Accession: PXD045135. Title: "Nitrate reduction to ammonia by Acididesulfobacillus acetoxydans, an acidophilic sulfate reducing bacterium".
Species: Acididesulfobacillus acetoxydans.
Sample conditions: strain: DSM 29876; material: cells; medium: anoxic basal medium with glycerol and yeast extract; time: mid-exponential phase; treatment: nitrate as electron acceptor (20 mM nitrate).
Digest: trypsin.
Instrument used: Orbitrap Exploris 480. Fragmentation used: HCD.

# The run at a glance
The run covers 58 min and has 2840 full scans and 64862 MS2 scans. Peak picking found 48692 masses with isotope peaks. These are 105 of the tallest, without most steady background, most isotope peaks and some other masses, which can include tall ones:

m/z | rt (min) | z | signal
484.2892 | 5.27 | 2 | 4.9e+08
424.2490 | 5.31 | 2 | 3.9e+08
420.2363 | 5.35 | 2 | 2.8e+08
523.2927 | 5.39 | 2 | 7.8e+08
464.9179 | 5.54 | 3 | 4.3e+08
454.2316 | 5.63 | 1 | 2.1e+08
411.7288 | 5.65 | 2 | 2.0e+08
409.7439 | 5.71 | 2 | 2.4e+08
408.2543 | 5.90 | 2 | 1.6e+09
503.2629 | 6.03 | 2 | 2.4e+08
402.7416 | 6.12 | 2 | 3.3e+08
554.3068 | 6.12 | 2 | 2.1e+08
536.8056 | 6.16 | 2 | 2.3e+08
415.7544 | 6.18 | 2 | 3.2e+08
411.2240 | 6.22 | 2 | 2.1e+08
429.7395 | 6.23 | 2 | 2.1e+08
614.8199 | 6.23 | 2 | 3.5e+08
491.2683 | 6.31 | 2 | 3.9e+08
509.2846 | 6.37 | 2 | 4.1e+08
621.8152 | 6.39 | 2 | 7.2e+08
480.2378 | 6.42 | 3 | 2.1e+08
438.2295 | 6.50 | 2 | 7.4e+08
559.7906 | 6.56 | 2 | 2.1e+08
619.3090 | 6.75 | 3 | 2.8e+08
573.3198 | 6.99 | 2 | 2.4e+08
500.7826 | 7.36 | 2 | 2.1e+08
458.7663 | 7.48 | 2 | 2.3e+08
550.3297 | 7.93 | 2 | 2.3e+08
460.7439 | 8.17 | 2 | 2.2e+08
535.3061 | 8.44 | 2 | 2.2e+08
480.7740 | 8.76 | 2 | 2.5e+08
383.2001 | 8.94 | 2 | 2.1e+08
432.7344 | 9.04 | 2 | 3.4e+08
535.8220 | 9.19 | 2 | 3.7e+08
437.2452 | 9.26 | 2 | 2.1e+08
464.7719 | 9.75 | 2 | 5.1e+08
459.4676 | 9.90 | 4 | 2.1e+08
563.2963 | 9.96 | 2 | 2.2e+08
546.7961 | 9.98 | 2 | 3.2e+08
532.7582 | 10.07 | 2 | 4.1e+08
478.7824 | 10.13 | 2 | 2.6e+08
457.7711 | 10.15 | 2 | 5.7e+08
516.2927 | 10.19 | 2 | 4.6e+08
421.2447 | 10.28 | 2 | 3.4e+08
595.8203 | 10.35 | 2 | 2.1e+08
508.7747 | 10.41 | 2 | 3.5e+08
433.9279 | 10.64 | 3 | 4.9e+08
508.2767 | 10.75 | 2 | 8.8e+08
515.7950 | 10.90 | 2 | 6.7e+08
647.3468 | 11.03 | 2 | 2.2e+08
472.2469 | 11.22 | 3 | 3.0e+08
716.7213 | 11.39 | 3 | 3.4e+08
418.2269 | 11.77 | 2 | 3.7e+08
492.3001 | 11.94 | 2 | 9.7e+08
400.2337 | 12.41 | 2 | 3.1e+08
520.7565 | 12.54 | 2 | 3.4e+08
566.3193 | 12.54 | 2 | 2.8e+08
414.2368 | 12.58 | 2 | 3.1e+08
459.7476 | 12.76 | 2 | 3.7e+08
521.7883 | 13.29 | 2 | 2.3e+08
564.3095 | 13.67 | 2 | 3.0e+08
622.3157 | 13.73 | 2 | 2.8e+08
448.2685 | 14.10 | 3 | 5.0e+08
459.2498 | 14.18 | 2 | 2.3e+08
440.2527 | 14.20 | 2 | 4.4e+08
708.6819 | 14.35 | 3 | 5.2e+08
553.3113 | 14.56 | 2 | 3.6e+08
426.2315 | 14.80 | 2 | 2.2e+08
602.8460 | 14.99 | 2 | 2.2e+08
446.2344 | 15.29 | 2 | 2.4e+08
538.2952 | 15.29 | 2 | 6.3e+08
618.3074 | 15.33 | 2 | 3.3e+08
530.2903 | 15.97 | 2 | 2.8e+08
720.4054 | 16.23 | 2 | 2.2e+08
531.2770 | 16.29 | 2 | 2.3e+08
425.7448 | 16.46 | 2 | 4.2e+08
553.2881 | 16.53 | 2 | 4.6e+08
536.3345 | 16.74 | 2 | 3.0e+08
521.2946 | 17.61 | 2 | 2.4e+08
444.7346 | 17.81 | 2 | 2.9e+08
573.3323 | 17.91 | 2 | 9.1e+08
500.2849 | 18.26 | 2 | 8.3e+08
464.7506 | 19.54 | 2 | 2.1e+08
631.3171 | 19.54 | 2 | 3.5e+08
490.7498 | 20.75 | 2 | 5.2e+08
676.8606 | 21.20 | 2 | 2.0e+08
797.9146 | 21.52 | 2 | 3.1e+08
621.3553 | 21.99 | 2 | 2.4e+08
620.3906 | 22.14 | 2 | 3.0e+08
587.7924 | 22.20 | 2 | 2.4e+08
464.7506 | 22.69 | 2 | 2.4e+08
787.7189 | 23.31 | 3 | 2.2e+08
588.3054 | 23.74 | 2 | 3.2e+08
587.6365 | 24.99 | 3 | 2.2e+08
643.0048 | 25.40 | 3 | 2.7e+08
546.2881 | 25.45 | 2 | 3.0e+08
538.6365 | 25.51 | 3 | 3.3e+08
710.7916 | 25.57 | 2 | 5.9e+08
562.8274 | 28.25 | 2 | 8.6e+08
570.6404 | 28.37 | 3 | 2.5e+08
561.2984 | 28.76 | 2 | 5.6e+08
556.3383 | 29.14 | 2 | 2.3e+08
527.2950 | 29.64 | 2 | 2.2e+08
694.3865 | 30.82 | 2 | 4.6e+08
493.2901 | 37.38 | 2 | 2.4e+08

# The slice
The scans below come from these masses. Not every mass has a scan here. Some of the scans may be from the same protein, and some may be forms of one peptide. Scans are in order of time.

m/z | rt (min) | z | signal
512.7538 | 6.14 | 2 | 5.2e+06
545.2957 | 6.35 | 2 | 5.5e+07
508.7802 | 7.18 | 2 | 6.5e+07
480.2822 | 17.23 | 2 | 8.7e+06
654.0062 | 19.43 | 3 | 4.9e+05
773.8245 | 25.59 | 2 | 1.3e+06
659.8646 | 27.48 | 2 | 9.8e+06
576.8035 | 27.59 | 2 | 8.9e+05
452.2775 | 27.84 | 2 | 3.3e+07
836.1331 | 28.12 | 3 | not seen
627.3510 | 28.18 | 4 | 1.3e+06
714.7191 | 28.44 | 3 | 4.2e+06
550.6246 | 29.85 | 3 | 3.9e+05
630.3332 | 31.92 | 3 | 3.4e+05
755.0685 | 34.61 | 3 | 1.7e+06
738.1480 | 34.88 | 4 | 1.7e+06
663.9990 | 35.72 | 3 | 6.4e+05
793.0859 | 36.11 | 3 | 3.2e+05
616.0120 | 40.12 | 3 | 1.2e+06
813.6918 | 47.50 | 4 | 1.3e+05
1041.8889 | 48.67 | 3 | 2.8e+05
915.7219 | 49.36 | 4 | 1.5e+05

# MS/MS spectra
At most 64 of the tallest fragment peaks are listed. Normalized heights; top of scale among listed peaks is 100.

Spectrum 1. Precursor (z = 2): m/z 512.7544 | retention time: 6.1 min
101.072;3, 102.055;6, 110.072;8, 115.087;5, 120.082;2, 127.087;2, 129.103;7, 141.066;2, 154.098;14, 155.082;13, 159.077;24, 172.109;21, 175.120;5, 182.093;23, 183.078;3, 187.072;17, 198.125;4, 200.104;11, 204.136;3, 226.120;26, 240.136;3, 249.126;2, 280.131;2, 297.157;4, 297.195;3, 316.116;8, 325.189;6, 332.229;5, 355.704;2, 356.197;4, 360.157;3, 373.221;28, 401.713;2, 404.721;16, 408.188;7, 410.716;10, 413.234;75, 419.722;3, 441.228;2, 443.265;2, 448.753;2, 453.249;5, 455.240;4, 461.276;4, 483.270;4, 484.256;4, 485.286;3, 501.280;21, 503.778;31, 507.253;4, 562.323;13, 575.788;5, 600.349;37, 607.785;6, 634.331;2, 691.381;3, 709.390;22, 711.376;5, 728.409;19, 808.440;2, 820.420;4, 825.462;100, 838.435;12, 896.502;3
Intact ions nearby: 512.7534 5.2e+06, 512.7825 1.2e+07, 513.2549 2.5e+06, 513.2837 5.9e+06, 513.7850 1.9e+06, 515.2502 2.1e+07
Candidates, best first: {"DAEFTEKGK": "near certain, 99%"}
Source protein: Ferritin-related protein (DEACI_0517, A0A8S0Y240)
Ions assigned:
a2: 159.077
y6: 709.390
b2: 187.072
y5: 562.323
y7: 838.435
y7-18^2: 410.716
b3: 316.116
y1-18: 129.103
Imm-E: 102.055
y3: 332.229
y8^2: 455.240
y4: 461.276
y7-18: 820.420
y2: 204.136
y7^2: 419.722
y6-18: 691.381
y4-18: 443.265
Imm-F: 120.082
Apparently also in the isolation window: QAPQVQPTR (2+, m/z 512.78): y1 175.120, b2 200.104, b3 297.157, y3 373.221, y4 501.280, y5 600.349, y6 728.409, y7 825.462, y8 896.502

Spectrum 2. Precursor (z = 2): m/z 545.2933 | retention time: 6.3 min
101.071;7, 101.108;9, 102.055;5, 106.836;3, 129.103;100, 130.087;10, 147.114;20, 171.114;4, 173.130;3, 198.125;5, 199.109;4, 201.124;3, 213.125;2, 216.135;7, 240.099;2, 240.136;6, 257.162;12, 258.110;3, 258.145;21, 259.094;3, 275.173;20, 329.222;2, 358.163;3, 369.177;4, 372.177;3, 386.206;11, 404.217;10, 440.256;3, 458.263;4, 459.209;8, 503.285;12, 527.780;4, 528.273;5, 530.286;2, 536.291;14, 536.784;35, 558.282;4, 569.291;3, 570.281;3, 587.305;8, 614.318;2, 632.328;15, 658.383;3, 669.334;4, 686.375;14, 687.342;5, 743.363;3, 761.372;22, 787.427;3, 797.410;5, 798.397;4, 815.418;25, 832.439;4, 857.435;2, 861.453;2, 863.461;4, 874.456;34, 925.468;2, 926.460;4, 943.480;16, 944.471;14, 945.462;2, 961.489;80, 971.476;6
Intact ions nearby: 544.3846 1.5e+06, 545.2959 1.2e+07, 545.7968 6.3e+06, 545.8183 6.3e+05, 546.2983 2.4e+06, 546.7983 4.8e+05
Candidates, best first: {"KSLEEVEQK": "near certain, 99%"}
Source protein: DNA-directed RNA polymerase subunit alpha (rpoA, A0A8S0W1Z5)
Ions assigned:
y1-18: 129.103
y8: 961.489
precursor-17^2: 536.784
y7: 874.456
b7: 815.418
y6: 761.372
y2-17: 258.145
y1: 147.114
y2: 275.173
b8: 943.480
y5: 632.328
precursor-18^2: 536.291
y8-17: 944.471
b6: 686.375
y4: 503.285
y2-18: 257.162
y3-18: 386.206
y3: 404.217
y1-17: 130.087
a1: 101.108
b5: 587.305
internal SLEE: 459.209
b2: 216.135
Imm-Q: 101.071
b7-18: 797.410
b2-18: 198.125
Imm-E: 102.055
b4: 458.263
b7-17: 798.397
b8-17: 926.460
b2-17: 199.109
internal SL: 201.124
y6-18: 743.363
a6: 658.383
internal LEE: 372.177
b5-17: 570.281
internal EQ: 258.110
b5-18: 569.291
internal SL-28: 173.130
internal EE: 259.094
b4-18: 440.256
a7: 787.427
internal EEV: 358.163
b3: 329.222
y5-18: 614.318
internal EQ-18: 240.099
b8-18: 925.468
y7-17: 857.435

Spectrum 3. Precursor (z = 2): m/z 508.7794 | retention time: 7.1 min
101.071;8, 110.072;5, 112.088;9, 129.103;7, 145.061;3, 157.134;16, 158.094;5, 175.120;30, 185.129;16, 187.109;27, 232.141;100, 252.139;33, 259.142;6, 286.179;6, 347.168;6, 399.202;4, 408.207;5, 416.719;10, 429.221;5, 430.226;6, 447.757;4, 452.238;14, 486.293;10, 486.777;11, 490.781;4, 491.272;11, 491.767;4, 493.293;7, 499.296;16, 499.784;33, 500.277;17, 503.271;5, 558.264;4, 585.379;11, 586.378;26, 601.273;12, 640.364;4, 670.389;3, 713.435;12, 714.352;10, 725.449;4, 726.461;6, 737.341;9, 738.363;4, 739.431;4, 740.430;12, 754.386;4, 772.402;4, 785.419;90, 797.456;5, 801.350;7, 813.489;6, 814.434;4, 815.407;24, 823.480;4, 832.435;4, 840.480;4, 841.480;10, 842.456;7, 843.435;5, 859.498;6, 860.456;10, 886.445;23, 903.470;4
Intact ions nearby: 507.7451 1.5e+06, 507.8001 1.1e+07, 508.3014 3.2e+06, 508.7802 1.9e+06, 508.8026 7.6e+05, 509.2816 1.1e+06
Candidates, best first: {"IATLDRDGR": "near certain, 99%"}
Source protein: DNA-directed RNA polymerase subunit alpha (rpoA, A0A8S0W1Z5)
Ions assigned:
y2: 232.141
b7: 785.419
y4^2: 252.139
y1: 175.120
y7-17: 815.407
y8-17: 886.445
b2: 185.129
a2: 157.134
y8^2: 452.238
y5-17: 601.273
y6-17: 714.352
y7^2: 416.719
Imm-R-17: 112.088
b3: 286.179
y3: 347.168
y4: 503.271
y1-17: 158.094
y7-17^2: 408.207
y7: 832.435
y8: 903.470
b6: 670.389

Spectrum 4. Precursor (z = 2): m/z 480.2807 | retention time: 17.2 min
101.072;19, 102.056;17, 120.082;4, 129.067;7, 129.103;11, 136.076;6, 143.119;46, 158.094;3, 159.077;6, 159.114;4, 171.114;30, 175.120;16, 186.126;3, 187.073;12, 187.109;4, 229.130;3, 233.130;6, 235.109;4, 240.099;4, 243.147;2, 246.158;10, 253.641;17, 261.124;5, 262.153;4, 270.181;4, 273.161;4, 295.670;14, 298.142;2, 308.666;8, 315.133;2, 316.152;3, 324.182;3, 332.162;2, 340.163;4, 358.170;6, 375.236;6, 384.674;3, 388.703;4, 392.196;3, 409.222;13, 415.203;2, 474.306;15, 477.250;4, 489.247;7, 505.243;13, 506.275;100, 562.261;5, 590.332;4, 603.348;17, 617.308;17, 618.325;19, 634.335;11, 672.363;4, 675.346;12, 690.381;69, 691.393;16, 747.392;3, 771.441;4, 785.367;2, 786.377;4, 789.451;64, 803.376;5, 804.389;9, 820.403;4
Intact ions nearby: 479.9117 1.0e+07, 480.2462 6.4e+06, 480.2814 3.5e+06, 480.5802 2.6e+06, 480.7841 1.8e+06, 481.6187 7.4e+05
Candidates, best first: {"AVVSEVLSR": "near certain, 99%"}
Source protein: BON domain protein (DEACI_2082, A0A8S0Y300)
Ions assigned:
y6: 690.381
y7: 789.451
a2: 143.119
b2: 171.114
y5: 603.348
Imm-E: 102.056
y1: 175.120
y4: 474.306
y3: 375.236
b3: 270.181
y2: 262.153
y7-18: 771.441
internal VSE: 316.152
y1-17: 158.094
internal VSE-18: 298.142
Apparently also in the isolation window: GGKDFLGEQPYAR (3+, m/z 479.91): b3 243.147, y2 246.158, y3 409.222, b5 505.243, y4 506.275, b6 618.325, y5 634.335, b7 675.346, b8 804.389, y7 820.403

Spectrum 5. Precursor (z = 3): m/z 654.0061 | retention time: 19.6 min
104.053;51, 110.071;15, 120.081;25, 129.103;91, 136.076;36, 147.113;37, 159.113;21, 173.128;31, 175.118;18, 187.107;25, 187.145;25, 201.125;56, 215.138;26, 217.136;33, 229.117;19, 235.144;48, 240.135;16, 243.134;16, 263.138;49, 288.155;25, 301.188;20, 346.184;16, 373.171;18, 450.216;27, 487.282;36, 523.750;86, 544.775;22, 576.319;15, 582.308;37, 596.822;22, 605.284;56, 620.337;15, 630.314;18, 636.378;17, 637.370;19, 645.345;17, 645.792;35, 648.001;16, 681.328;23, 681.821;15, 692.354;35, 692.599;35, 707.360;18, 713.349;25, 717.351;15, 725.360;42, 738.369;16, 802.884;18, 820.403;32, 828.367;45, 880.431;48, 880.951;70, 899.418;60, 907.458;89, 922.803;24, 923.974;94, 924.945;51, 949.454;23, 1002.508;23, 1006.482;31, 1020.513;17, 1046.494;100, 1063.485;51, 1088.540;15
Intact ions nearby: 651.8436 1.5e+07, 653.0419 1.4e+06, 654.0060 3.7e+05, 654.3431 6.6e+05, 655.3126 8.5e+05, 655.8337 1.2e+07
Candidates, best first: {"ISGVEIMVEKEEEPKDK": "very likely, 90%"}
Source protein: DNA-directed RNA polymerase subunit alpha (rpoA, A0A8S0W1Z5)
Ions assigned:
y16^2: 923.974
y1-18: 129.103
b16^2: 907.458
b2: 201.125
Imm-M: 104.053
y15^2: 880.431
y4-18^2: 235.144
y1: 147.113
y4: 487.282
a2: 173.128
y3-17^2: 187.107
y8: 1002.508
y11^2: 681.328
internal SGVE: 373.171
precursor-18^3: 648.001
b3-18: 240.135
Apparently also in the isolation window: GGMGGGANMGQMLK (2+, m/z 654.80): y5 576.319, y6 707.360, y9 949.454, y10 1006.482

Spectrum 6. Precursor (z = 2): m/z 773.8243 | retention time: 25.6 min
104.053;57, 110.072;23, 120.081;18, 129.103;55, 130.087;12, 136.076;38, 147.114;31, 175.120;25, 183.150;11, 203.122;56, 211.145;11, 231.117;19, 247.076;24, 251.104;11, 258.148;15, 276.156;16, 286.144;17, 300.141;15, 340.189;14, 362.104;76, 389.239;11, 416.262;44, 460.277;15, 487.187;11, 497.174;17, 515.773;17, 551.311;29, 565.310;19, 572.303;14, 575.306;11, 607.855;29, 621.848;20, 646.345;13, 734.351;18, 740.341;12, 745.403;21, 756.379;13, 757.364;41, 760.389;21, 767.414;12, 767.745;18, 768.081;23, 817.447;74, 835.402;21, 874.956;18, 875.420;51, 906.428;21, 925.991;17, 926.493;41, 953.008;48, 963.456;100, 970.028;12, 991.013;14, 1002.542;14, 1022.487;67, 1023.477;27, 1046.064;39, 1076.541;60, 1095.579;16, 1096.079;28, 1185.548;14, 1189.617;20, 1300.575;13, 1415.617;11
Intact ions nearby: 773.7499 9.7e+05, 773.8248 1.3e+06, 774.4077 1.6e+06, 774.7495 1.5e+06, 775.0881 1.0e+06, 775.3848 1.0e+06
Candidates, best first: {"MDDYFDNADAIEK": "near certain, 99%"}
Source protein: Carboxymuconolactone decarboxylase protein (DEACI_0993, A0A8S0WWN6)
Ions assigned:
b3: 362.104
y9: 1022.487
Imm-M: 104.053
y1-18: 129.103
y8: 875.420
Imm-Y: 136.076
y1: 147.114
b2: 247.076
y7: 760.389
Imm-F: 120.081
y2: 276.156
y4: 460.277
y2-18: 258.148
y10: 1185.548
y11: 1300.575
y6: 646.345
y1-17: 130.087
y12: 1415.617
y5: 575.306
y3: 389.239
Apparently also in the isolation window: ERFPSKVGEVILGATSEQGGTR (3+, m/z 773.41): y1 175.120, y7 734.351, b6 745.403, y9 906.428, y10 963.456, y11 1076.541, y12 1189.617

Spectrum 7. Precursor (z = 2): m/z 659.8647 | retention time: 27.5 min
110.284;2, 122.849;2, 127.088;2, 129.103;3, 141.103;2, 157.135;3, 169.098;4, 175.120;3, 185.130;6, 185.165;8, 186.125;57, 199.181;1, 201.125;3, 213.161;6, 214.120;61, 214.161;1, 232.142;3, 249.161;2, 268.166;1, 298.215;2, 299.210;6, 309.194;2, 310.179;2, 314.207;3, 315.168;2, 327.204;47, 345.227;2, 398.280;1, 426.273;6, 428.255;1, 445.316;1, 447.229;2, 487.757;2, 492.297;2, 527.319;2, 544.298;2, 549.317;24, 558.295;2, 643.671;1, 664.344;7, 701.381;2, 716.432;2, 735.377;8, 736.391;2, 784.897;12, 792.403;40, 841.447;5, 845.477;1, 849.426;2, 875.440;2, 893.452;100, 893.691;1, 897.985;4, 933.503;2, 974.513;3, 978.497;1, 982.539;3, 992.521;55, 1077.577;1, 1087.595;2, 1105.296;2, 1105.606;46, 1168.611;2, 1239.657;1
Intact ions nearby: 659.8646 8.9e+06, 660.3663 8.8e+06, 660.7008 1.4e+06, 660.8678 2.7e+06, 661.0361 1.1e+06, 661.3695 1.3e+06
Candidates, best first: {"NVLVTGADGFIGR": "near certain, 99%"}
Source protein: NAD dependent epimerase/dehydratase family (DEACI_2086, A0A8S0WI76)
Ions assigned:
y9: 893.452
b2: 214.120
a2: 186.125
y10: 992.521
b3: 327.204
y11: 1105.606
y8: 792.403
y5: 549.317
internal VL-28: 185.165
y7: 735.377
y6: 664.344
a3: 299.210
internal VL: 213.161
b4: 426.273
internal LVT: 314.207
y1: 175.120
y2: 232.142
internal VT: 201.125
y11-18^2: 544.298
y9-18: 875.440
y4: 492.297
y3: 345.227
y9^2: 447.229
b5: 527.319
b3-18: 309.194
b3-17: 310.179
y10-18^2: 487.757
a4: 398.280
Apparently also in the isolation window: LALLSQNAWHEAAELGKK (3+, m/z 660.37): b2 185.130, b3 298.215, y4 445.316, y7 716.432, y8 845.477, y9 982.539, y10 1168.611, y11 1239.657

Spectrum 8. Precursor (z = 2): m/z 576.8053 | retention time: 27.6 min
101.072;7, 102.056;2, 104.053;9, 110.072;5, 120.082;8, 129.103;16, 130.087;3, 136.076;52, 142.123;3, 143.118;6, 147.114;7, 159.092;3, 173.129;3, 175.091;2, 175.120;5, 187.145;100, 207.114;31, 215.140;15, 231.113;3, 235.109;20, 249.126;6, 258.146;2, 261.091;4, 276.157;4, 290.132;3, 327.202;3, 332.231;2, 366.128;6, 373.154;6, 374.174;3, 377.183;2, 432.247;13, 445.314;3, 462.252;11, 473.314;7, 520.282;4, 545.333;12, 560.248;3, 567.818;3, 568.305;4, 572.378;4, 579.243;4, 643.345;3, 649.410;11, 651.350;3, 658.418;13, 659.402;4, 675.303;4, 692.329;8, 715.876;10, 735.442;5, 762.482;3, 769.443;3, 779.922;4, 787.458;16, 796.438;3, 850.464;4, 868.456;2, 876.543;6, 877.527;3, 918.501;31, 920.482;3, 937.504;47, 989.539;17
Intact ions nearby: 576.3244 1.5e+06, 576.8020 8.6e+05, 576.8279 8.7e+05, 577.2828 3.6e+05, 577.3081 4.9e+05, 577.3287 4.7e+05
Candidates, best first: {"YAMELLGVEK": "near certain, 99%"}
Source protein: Formylmethanofuran dehydrogenase subunit E (DEACI_1438, A0A8S0XX59)
Ions assigned:
Imm-Y: 136.076
a2: 207.114
y8: 918.501
b2: 235.109
y9: 989.539
y1-18: 129.103
y7: 787.458
y6: 658.418
y4: 432.247
y5: 545.333
Imm-M: 104.053
y1: 147.114
y2: 276.157
y7-18: 769.443
y1-17: 130.087
internal MEL: 374.174
Imm-E: 102.056
y2-18: 258.146
Apparently also in the isolation window: TISDYVNLVK (2+, m/z 576.33): b2 215.140, y4 473.314, y5 572.378, y6 735.442, y8 937.504

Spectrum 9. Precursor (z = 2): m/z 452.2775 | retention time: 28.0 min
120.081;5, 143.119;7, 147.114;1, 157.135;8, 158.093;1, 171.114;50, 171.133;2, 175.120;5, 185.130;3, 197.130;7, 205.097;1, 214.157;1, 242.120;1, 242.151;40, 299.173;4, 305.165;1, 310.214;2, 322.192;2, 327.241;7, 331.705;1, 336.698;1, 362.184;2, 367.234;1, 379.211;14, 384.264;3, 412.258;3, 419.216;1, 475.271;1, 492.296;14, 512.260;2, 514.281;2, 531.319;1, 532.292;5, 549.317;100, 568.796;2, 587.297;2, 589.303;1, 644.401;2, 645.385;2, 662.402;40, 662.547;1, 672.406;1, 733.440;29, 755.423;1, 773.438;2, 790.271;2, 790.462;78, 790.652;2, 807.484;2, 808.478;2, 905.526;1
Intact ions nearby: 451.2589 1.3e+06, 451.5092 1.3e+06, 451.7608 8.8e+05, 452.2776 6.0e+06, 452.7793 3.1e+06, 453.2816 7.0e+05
Candidates, best first: {"LGALGLGFR": "near certain, 99%"}
Source protein: DNA-directed RNA polymerase subunit alpha (rpoA, A0A8S0W1Z5)
Ions assigned:
y5: 549.317
y8: 790.462
b2: 171.114
y6: 662.402
b3: 242.151
y7: 733.440
y3: 379.211
y4: 492.296
internal AL-28: 157.135
a2: 143.119
y1: 175.120
Imm-F: 120.081
y5-17: 532.292
internal GALG: 299.173
internal AL: 185.130
a5: 384.264
b5: 412.258
y3-17: 362.184
y8-17: 773.438
y2: 322.192
y6^2: 331.705
y2-17: 305.165
y1-17: 158.093
y4-17: 475.271
a3: 214.157
internal GF: 205.097

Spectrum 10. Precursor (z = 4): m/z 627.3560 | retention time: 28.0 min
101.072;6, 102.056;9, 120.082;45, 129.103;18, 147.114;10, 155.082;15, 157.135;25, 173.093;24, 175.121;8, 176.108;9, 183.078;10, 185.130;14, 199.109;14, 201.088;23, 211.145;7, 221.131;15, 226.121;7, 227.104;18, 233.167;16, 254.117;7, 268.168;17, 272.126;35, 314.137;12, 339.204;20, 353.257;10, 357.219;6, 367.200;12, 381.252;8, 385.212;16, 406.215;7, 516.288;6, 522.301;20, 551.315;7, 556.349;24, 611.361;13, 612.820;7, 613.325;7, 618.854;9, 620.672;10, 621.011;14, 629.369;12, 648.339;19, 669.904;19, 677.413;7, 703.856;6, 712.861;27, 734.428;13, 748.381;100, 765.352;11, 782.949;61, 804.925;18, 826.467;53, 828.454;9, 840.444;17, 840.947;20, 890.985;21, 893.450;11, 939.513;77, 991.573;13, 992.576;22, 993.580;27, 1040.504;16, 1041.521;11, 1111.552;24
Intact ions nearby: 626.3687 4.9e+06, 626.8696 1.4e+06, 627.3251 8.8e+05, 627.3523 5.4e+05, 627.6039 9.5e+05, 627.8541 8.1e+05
Candidates, best first: {"FTGPLLPESPENLPAREELKLR": "very likely, 90%"}
Source protein: Undecaprenyldiphospho-muramoylpentapeptide beta-N-acetylglucosaminyltransferase (DEACI_0885, A0A8S0VVY9)
Ions assigned:
y16^2: 939.513
y13^2: 782.949
y14^2: 826.467
Imm-F: 120.082
y15^2: 890.985
y13^3: 522.301
y11^2: 669.904
internal GPL: 268.168
a2: 221.131
y12^2: 734.428
b6-18: 611.361
b6: 629.369
internal PES: 314.137
Imm-E: 102.056
internal GPLL: 381.252
y1: 175.121
y14^3: 551.315
b5: 516.288
Apparently also in the isolation window: EAAIAEAIAFKETEMQK (3+, m/z 627.32): y1 147.114, b2 201.088, b3 272.126, b4 385.212, y3 406.215, y6 765.352, y7 893.450, y9 1111.552

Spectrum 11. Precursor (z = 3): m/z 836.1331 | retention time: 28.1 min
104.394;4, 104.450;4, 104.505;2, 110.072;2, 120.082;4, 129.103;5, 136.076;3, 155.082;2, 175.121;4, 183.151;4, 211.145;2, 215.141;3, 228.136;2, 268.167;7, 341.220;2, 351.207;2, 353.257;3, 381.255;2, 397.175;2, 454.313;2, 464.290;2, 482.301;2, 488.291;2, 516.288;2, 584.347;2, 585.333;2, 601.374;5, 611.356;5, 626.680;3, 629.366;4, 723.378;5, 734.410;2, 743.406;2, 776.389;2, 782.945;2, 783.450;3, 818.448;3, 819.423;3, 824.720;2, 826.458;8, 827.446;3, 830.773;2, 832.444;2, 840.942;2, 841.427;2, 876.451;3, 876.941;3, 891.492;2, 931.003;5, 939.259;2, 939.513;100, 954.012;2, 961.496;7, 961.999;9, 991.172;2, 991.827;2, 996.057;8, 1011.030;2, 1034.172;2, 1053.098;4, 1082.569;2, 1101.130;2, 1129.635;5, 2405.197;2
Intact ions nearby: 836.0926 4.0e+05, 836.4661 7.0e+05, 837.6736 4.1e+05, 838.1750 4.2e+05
Same neutral mass as scan 10, in a different charge state and at about the same time. Recurring here: scan 10's b5, b6, y1, y13^2, y14^2 and y16^2.
Candidates, best first: {"FTGPLLPESPENLPAREELKLR": "very likely, 90%"}
Source protein: Undecaprenyldiphospho-muramoylpentapeptide beta-N-acetylglucosaminyltransferase (DEACI_0885, A0A8S0VVY9)
Ions assigned:
y16^2: 939.513
y17^2: 996.057
y14^2: 826.458
internal GPL: 268.167
b6-18: 611.356
y16-17^2: 931.003
a6: 601.374
y20^2: 1129.635
y1: 175.121
b6: 629.366
Imm-F: 120.082
internal PL-28: 183.151
y13^2 M+1: 783.450
a5: 488.291
y19^2: 1101.130
internal PL: 211.145
internal GP: 155.082
y13^2: 782.945
b5: 516.288
y12^2: 734.410
internal NL: 228.136

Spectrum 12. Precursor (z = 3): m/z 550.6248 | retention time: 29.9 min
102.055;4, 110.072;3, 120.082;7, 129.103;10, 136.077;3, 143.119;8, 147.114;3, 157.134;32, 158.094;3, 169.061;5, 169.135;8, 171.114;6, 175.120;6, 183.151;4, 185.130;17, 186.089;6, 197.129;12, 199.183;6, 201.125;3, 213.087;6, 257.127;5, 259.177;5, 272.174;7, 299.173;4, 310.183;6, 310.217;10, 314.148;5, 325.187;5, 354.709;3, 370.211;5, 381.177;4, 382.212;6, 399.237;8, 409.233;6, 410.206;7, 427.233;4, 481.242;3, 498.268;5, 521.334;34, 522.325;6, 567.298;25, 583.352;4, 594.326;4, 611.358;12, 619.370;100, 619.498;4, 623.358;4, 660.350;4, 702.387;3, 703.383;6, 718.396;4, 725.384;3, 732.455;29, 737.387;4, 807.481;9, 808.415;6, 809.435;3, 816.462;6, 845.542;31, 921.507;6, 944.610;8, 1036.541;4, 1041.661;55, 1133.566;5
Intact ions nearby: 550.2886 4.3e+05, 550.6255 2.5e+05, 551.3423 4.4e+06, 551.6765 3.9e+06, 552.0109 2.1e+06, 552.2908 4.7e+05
Candidates, best first: {"ESLSVPDLADEFAKK selected as M+1": "very likely, 90%"}
Source protein: NAD dependent epimerase/dehydratase family (DEACI_2086, A0A8S0WI76)
Ions assigned:
y10^2: 567.298
y1-18: 129.103
Imm-F: 120.082
y7: 808.415
y8: 921.507
a1: 102.055
y9: 1036.541
y6: 737.387
y12^2: 660.350
y1: 147.114

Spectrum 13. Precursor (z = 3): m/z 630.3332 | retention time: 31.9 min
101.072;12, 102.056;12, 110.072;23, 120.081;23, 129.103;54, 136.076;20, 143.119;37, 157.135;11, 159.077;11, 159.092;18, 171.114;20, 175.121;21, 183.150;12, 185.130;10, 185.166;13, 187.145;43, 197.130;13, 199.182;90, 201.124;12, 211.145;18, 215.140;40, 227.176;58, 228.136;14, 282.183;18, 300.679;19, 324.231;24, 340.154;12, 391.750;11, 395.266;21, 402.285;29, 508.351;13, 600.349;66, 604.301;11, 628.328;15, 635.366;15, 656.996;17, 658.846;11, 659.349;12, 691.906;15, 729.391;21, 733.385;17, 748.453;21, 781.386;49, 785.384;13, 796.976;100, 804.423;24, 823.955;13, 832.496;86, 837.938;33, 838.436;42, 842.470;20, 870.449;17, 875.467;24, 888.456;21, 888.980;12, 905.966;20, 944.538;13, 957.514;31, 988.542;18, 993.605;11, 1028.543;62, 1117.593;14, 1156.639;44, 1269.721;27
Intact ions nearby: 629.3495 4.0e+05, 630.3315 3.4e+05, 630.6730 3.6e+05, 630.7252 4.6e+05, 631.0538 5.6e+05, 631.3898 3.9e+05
Candidates, best first: {"ITLGGMAQELAASEDVRK": "near certain, 99%"}
Source protein: ABC transporter (DEACI_0431, A0A8S0WE29)
Ions assigned:
y1-18: 129.103
y15^2: 781.386
a2: 187.145
y16^2 M+1: 838.436
b2: 215.140
y16^2: 837.938
y3: 402.285
y8: 875.467
y7: 804.423
y17^2: 888.456
y9: 988.542
y6: 733.385
y10: 1117.593
internal LGG: 228.136
b2-18: 197.130
Imm-Q: 101.072
y12^2 M+1: 659.349
Imm-E: 102.056
y12^2: 658.846
Apparently also in the isolation window: IIAPLLLKADLEPQTVR (3+, m/z 630.72): y1 175.121, b2 227.176, b4 395.266, b5 508.351, y5 600.349, y6 729.391, y9 1028.543, y10 1156.639, y11 1269.721

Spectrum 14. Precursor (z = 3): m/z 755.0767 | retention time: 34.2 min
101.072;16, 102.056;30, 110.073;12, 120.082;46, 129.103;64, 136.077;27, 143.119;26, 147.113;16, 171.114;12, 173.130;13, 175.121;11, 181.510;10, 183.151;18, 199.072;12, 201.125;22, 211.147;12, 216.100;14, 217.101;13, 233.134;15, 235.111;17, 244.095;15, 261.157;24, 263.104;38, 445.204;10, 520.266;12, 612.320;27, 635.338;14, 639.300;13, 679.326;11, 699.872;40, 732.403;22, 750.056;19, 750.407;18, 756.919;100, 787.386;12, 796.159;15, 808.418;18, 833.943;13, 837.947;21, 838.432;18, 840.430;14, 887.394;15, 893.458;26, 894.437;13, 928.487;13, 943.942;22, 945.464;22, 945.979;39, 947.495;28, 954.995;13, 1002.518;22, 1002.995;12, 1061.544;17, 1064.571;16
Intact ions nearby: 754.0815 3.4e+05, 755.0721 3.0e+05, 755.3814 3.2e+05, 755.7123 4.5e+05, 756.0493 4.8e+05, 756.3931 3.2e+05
Candidates, best first: unassigned

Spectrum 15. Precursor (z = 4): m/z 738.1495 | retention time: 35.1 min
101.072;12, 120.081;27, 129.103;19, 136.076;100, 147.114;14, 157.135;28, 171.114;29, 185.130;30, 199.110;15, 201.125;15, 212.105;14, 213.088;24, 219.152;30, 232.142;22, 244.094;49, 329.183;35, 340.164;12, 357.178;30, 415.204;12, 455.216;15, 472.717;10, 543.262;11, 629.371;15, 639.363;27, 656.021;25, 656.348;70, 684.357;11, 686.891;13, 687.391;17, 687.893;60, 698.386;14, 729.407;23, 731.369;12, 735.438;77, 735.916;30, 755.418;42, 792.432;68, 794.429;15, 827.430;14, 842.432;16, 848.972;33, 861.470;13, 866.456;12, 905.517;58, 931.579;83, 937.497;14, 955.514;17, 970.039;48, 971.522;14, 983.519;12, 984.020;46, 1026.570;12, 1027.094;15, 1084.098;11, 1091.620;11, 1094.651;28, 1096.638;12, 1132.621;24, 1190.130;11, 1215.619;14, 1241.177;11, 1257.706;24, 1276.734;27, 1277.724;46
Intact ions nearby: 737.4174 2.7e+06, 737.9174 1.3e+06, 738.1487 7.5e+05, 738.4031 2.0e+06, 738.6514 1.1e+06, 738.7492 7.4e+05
Candidates, best first: {"AGDIITDPDIEILNPDLKIATLDRDGR": "near certain, 99%"}
Source protein: DNA-directed RNA polymerase subunit alpha (rpoA, A0A8S0W1Z5)
Ions assigned:
y14^2: 792.432
y16^2: 905.517
b3: 244.094
y17^2: 970.039
y20^3: 755.418
a4: 329.183
y15^2: 848.972
b4: 357.178
y20^2: 1132.621
y2: 232.142
y12^2 M+1: 687.391
y11^2: 629.371
internal PDIE: 455.216
y22^3: 827.430
y12^2: 686.891
a2: 101.072
y18^2: 1026.570
y21^2: 1190.130
y19^2: 1084.098
Apparently also in the isolation window: LAEADIASAIYYPVPLHLQK (3+, m/z 738.08): y1 147.114, b2 185.130, b7 684.357, b9 842.432, y8 931.579, b10 955.514, y10 1257.706

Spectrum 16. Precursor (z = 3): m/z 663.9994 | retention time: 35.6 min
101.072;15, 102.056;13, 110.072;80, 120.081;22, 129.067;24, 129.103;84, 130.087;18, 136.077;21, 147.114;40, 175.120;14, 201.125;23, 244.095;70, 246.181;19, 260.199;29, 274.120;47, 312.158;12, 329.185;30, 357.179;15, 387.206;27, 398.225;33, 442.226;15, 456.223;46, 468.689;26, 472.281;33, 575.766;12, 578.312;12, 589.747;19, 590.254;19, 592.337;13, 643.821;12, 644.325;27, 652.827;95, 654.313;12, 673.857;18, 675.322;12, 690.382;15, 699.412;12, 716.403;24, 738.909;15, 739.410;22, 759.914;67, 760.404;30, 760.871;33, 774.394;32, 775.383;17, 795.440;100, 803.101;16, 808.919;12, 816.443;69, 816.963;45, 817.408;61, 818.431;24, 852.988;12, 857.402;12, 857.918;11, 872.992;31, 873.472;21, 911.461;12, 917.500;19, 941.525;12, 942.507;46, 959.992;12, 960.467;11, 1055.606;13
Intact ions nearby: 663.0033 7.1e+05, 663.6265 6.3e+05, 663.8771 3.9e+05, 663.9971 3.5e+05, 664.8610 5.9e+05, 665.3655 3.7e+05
Compared with scan 15, this peptide measures about 959.59 Da lighter. Recurring here: that scan's b3 and b4. Shifted by that mass, divided by the ion's charge: scan 15's y20^2 to 652.827 (y11^2 here).
Candidates, best first: {"AGDIITDPDIEILNPDLK with a calcium ion in place of two protons (+37.947 Da); the site is not settled": "very likely, 90%"}
Source protein: DNA-directed RNA polymerase subunit alpha (rpoA, A0A8S0W1Z5)
Ions assigned:
y11^2: 652.827
y1-18: 129.103
b3: 244.095
y14^2: 817.408
y1: 147.114
y4: 472.281
y13^2: 760.871
a4: 329.185
y2: 260.199
y11-17^2: 644.325
b2: 129.067
y1-17: 130.087
a2: 101.072
b4: 357.179
Imm-E: 102.056
y11-18^2: 643.821
y6: 699.412
y8: 941.525
y17^2: 959.992

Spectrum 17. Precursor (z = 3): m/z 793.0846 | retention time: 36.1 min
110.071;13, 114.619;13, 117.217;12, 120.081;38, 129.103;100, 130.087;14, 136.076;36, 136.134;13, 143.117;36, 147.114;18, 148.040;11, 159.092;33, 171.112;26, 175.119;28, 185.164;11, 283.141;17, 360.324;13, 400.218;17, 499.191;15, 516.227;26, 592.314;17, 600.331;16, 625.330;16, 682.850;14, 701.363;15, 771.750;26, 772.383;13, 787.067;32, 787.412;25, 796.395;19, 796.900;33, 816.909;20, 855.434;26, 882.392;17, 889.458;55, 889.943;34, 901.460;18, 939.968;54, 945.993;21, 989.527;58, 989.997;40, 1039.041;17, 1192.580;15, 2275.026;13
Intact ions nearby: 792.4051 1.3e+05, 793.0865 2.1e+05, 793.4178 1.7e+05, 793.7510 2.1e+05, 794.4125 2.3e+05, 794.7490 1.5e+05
Candidates, best first: {"GDKVSLWGAVDTLAEKDFAAQR": "very likely, 90%"}
Source protein: BON domain protein (DEACI_2082, A0A8S0Y300)
Ions assigned:
y16^2: 889.458
Imm-F: 120.081
y15^2 M+1: 796.900
Imm-W: 159.092
precursor-18^3: 787.067
y1: 175.119
precursor-17^3: 787.412
y17^2: 945.993
y15^2: 796.395
b4: 400.218
y5: 592.314
b3-18: 283.141
y19^2: 1039.041
b6: 600.331
y11^2: 625.330
y12^2: 682.850

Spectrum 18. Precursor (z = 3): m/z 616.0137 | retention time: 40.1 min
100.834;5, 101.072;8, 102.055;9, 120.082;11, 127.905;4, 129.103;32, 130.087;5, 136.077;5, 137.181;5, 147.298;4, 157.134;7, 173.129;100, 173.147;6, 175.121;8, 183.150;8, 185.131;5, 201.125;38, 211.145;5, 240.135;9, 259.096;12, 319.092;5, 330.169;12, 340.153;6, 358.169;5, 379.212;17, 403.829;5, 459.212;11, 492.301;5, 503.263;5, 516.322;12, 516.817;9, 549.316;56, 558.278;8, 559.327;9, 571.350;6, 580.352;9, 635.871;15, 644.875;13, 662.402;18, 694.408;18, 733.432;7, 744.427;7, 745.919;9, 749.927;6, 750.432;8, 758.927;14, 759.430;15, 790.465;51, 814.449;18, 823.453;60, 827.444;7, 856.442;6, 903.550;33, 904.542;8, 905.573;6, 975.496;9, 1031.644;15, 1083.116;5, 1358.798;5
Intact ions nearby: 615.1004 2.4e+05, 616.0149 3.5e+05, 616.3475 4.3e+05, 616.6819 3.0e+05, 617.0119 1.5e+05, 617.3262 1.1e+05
Against scan 9, the neutral mass is about 942.48 Da heavier. Shared peaks include that scan's y1, y3, y4, y5, y6, y7 and y8.
Candidates, best first: {"SLEEVEQKLGALGLGFR": "near certain, 99%"}
Source protein: DNA-directed RNA polymerase subunit alpha (rpoA, A0A8S0W1Z5)
Ions assigned:
a2: 173.129
y15^2: 823.453
y5: 549.316
y8: 790.465
b2: 201.125
y9: 903.550
y6: 662.402
y15-18^2: 814.449
y13^2: 694.408
y3: 379.212
y12-18^2: 635.871
y14^2 M+1: 759.430
y10: 1031.644
y14^2: 758.927
y12^2: 644.875
b3: 330.169
y10^2: 516.322
internal EE: 259.096
b4: 459.212
Imm-F: 120.082
y11^2: 580.352
Imm-E: 102.055
y1: 175.121
y14-17^2: 750.432
Imm-Q: 101.072
b5: 558.278
b16-18^2: 827.444
y7: 733.432
internal AL-28: 157.134
y14-18^2: 749.927
y4: 492.301
internal AL: 185.131

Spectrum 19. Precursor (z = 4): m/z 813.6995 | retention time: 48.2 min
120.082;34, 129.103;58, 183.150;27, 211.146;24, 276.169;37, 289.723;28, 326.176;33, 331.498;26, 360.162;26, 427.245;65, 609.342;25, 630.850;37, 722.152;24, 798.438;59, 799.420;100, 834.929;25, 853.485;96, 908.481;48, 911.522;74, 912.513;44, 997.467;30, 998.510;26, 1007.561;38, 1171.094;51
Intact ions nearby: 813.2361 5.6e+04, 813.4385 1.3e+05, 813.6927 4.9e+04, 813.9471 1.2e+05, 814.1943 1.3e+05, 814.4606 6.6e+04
Candidates, best first: {"KADDVIGVIPIDSIFAPIYKVNYTVEDTR": "very likely, 90%"}
Source protein: DNA-directed RNA polymerase subunit alpha (rpoA, A0A8S0W1Z5)
Ions assigned:
y13^2: 799.420
b9: 911.522
b8: 798.438
y20^2: 1171.094
y15^2: 908.481
y2: 276.169
Imm-F: 120.082
y8: 997.467
internal IP-28: 183.150
y14^2: 834.929
internal IP: 211.146

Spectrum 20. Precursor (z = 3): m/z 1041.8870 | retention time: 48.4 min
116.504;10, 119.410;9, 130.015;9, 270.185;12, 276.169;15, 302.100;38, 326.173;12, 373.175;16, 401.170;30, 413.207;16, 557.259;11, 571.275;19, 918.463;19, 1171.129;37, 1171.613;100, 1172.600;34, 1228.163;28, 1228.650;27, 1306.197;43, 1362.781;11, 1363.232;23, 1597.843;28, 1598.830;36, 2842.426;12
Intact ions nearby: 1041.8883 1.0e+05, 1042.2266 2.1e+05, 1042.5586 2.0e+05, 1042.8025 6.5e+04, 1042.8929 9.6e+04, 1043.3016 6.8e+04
Candidates, best first: {"ADDVIGVIPIDSIFAPIYKVNYTVEDTR": "toss-up, 60%", "something else": "toss-up, 40%"}
Source protein: DNA-directed RNA polymerase subunit alpha (rpoA, A0A8S0W1Z5), if the peptide is right
Ions assigned:
b3: 302.100
y20^2: 1171.129
b4: 401.170
y13: 1597.843
b6: 571.275
a4: 373.175
internal PIDS: 413.207
y2: 276.169
internal PID: 326.173
internal VIG: 270.185

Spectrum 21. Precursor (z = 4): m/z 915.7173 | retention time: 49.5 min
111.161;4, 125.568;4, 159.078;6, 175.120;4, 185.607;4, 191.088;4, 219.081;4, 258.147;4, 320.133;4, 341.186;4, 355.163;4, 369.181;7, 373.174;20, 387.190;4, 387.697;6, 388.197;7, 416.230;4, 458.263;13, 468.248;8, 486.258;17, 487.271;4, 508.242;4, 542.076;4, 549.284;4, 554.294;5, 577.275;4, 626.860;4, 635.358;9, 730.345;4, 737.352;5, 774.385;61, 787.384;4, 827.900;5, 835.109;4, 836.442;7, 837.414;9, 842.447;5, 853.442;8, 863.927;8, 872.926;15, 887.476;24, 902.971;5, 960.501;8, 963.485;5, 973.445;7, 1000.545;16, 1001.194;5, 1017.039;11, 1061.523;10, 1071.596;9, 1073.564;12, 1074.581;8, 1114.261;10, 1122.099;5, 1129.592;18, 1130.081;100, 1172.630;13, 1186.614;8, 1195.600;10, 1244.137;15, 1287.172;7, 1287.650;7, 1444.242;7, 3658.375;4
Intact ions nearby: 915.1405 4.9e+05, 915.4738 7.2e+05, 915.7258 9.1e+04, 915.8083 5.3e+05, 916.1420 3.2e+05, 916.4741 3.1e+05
Candidates, best first: {"ISGVEIMVEKEEEPKDK(ac)ILEM(ox)TIEELDLSVR": "toss-up, 40%", "ISGVEIMVEKEEEPK(ac)DKILEM(ox)TIEELDLSVR": "long shot, 35%", "something else": "long shot, 25%"}
Source protein: DNA-directed RNA polymerase subunit alpha (rpoA, A0A8S0W1Z5), if the peptide is right
Ions assigned under the best match:
b5: 486.258
a5: 458.263
y9: 1073.564
b5-18: 468.248
y8: 960.501
y21^2: 1287.650
b13^2: 737.352
b3: 258.147
y7^2: 416.230
y1: 175.120

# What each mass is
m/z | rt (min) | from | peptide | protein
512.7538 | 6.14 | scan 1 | DAEFTEKGK | Ferritin-related protein (A0A8S0Y240)
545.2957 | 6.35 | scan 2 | KSLEEVEQK | rpoA
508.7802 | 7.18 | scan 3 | IATLDRDGR | rpoA
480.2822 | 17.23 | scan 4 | AVVSEVLSR | BON domain protein (A0A8S0Y300)
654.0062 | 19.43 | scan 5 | ISGVEIMVEKEEEPKDK | rpoA
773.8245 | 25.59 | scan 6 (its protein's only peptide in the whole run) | MDDYFDNADAIEK | Carboxymuconolactone decarboxylase protein (A0A8S0WWN6) (rests on one peptide)
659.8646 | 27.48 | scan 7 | NVLVTGADGFIGR | NAD dependent epimerase/dehydratase family (A0A8S0WI76)
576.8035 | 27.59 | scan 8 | YAMELLGVEK | Formylmethanofuran dehydrogenase subunit E (A0A8S0XX59)
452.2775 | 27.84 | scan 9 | LGALGLGFR | rpoA
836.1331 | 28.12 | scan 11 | FTGPLLPESPENLPAREELKLR | Undecaprenyldiphospho-muramoylpentapeptide beta-N-acetylglucosaminyltransferase (A0A8S0VVY9)
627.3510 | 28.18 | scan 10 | FTGPLLPESPENLPAREELKLR | Undecaprenyldiphospho-muramoylpentapeptide beta-N-acetylglucosaminyltransferase (A0A8S0VVY9)
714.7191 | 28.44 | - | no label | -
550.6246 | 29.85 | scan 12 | ESLSVPDLADEFAKK selected as M+1 | NAD dependent epimerase/dehydratase family (A0A8S0WI76)
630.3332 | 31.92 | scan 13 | ITLGGMAQELAASEDVRK | ABC transporter (A0A8S0WE29)
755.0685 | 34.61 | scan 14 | no label | -
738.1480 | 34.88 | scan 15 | AGDIITDPDIEILNPDLKIATLDRDGR | rpoA
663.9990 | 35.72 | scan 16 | AGDIITDPDIEILNPDLK with a calcium ion in place of two protons (+37.947 Da); the site is not settled | rpoA
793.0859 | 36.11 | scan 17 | GDKVSLWGAVDTLAEKDFAAQR | BON domain protein (A0A8S0Y300)
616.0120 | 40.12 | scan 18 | SLEEVEQKLGALGLGFR | rpoA
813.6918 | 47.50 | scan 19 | KADDVIGVIPIDSIFAPIYKVNYTVEDTR | rpoA
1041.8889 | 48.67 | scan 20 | ADDVIGVIPIDSIFAPIYKVNYTVEDTR (uncertain) | rpoA, if the peptide is right
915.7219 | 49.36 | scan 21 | ISGVEIMVEKEEEPKDK(ac)ILEM(ox)TIEELDLSVR (only a guess) | rpoA, if the peptide is right

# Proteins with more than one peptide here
- Scans 2, 3, 5, 9, 15, 16, 18 and 19: 8 peptides of DNA-directed RNA polymerase subunit alpha (rpoA, A0A8S0W1Z5). These scans cover residues 109-135, 156-184, 231-247 and 294-311 of its 315 residues. Scans 20 and 21 may belong here too.
- Scans 4 and 17: 2 peptides of BON domain protein (DEACI_2082, A0A8S0Y300). These scans cover residues 35-56 and 210-218 of its 295 residues.
- Scans 7 and 12: 2 peptides of NAD dependent epimerase/dehydratase family (DEACI_2086, A0A8S0WI76). These scans cover residues 3-15 and 229-243 of its 378 residues.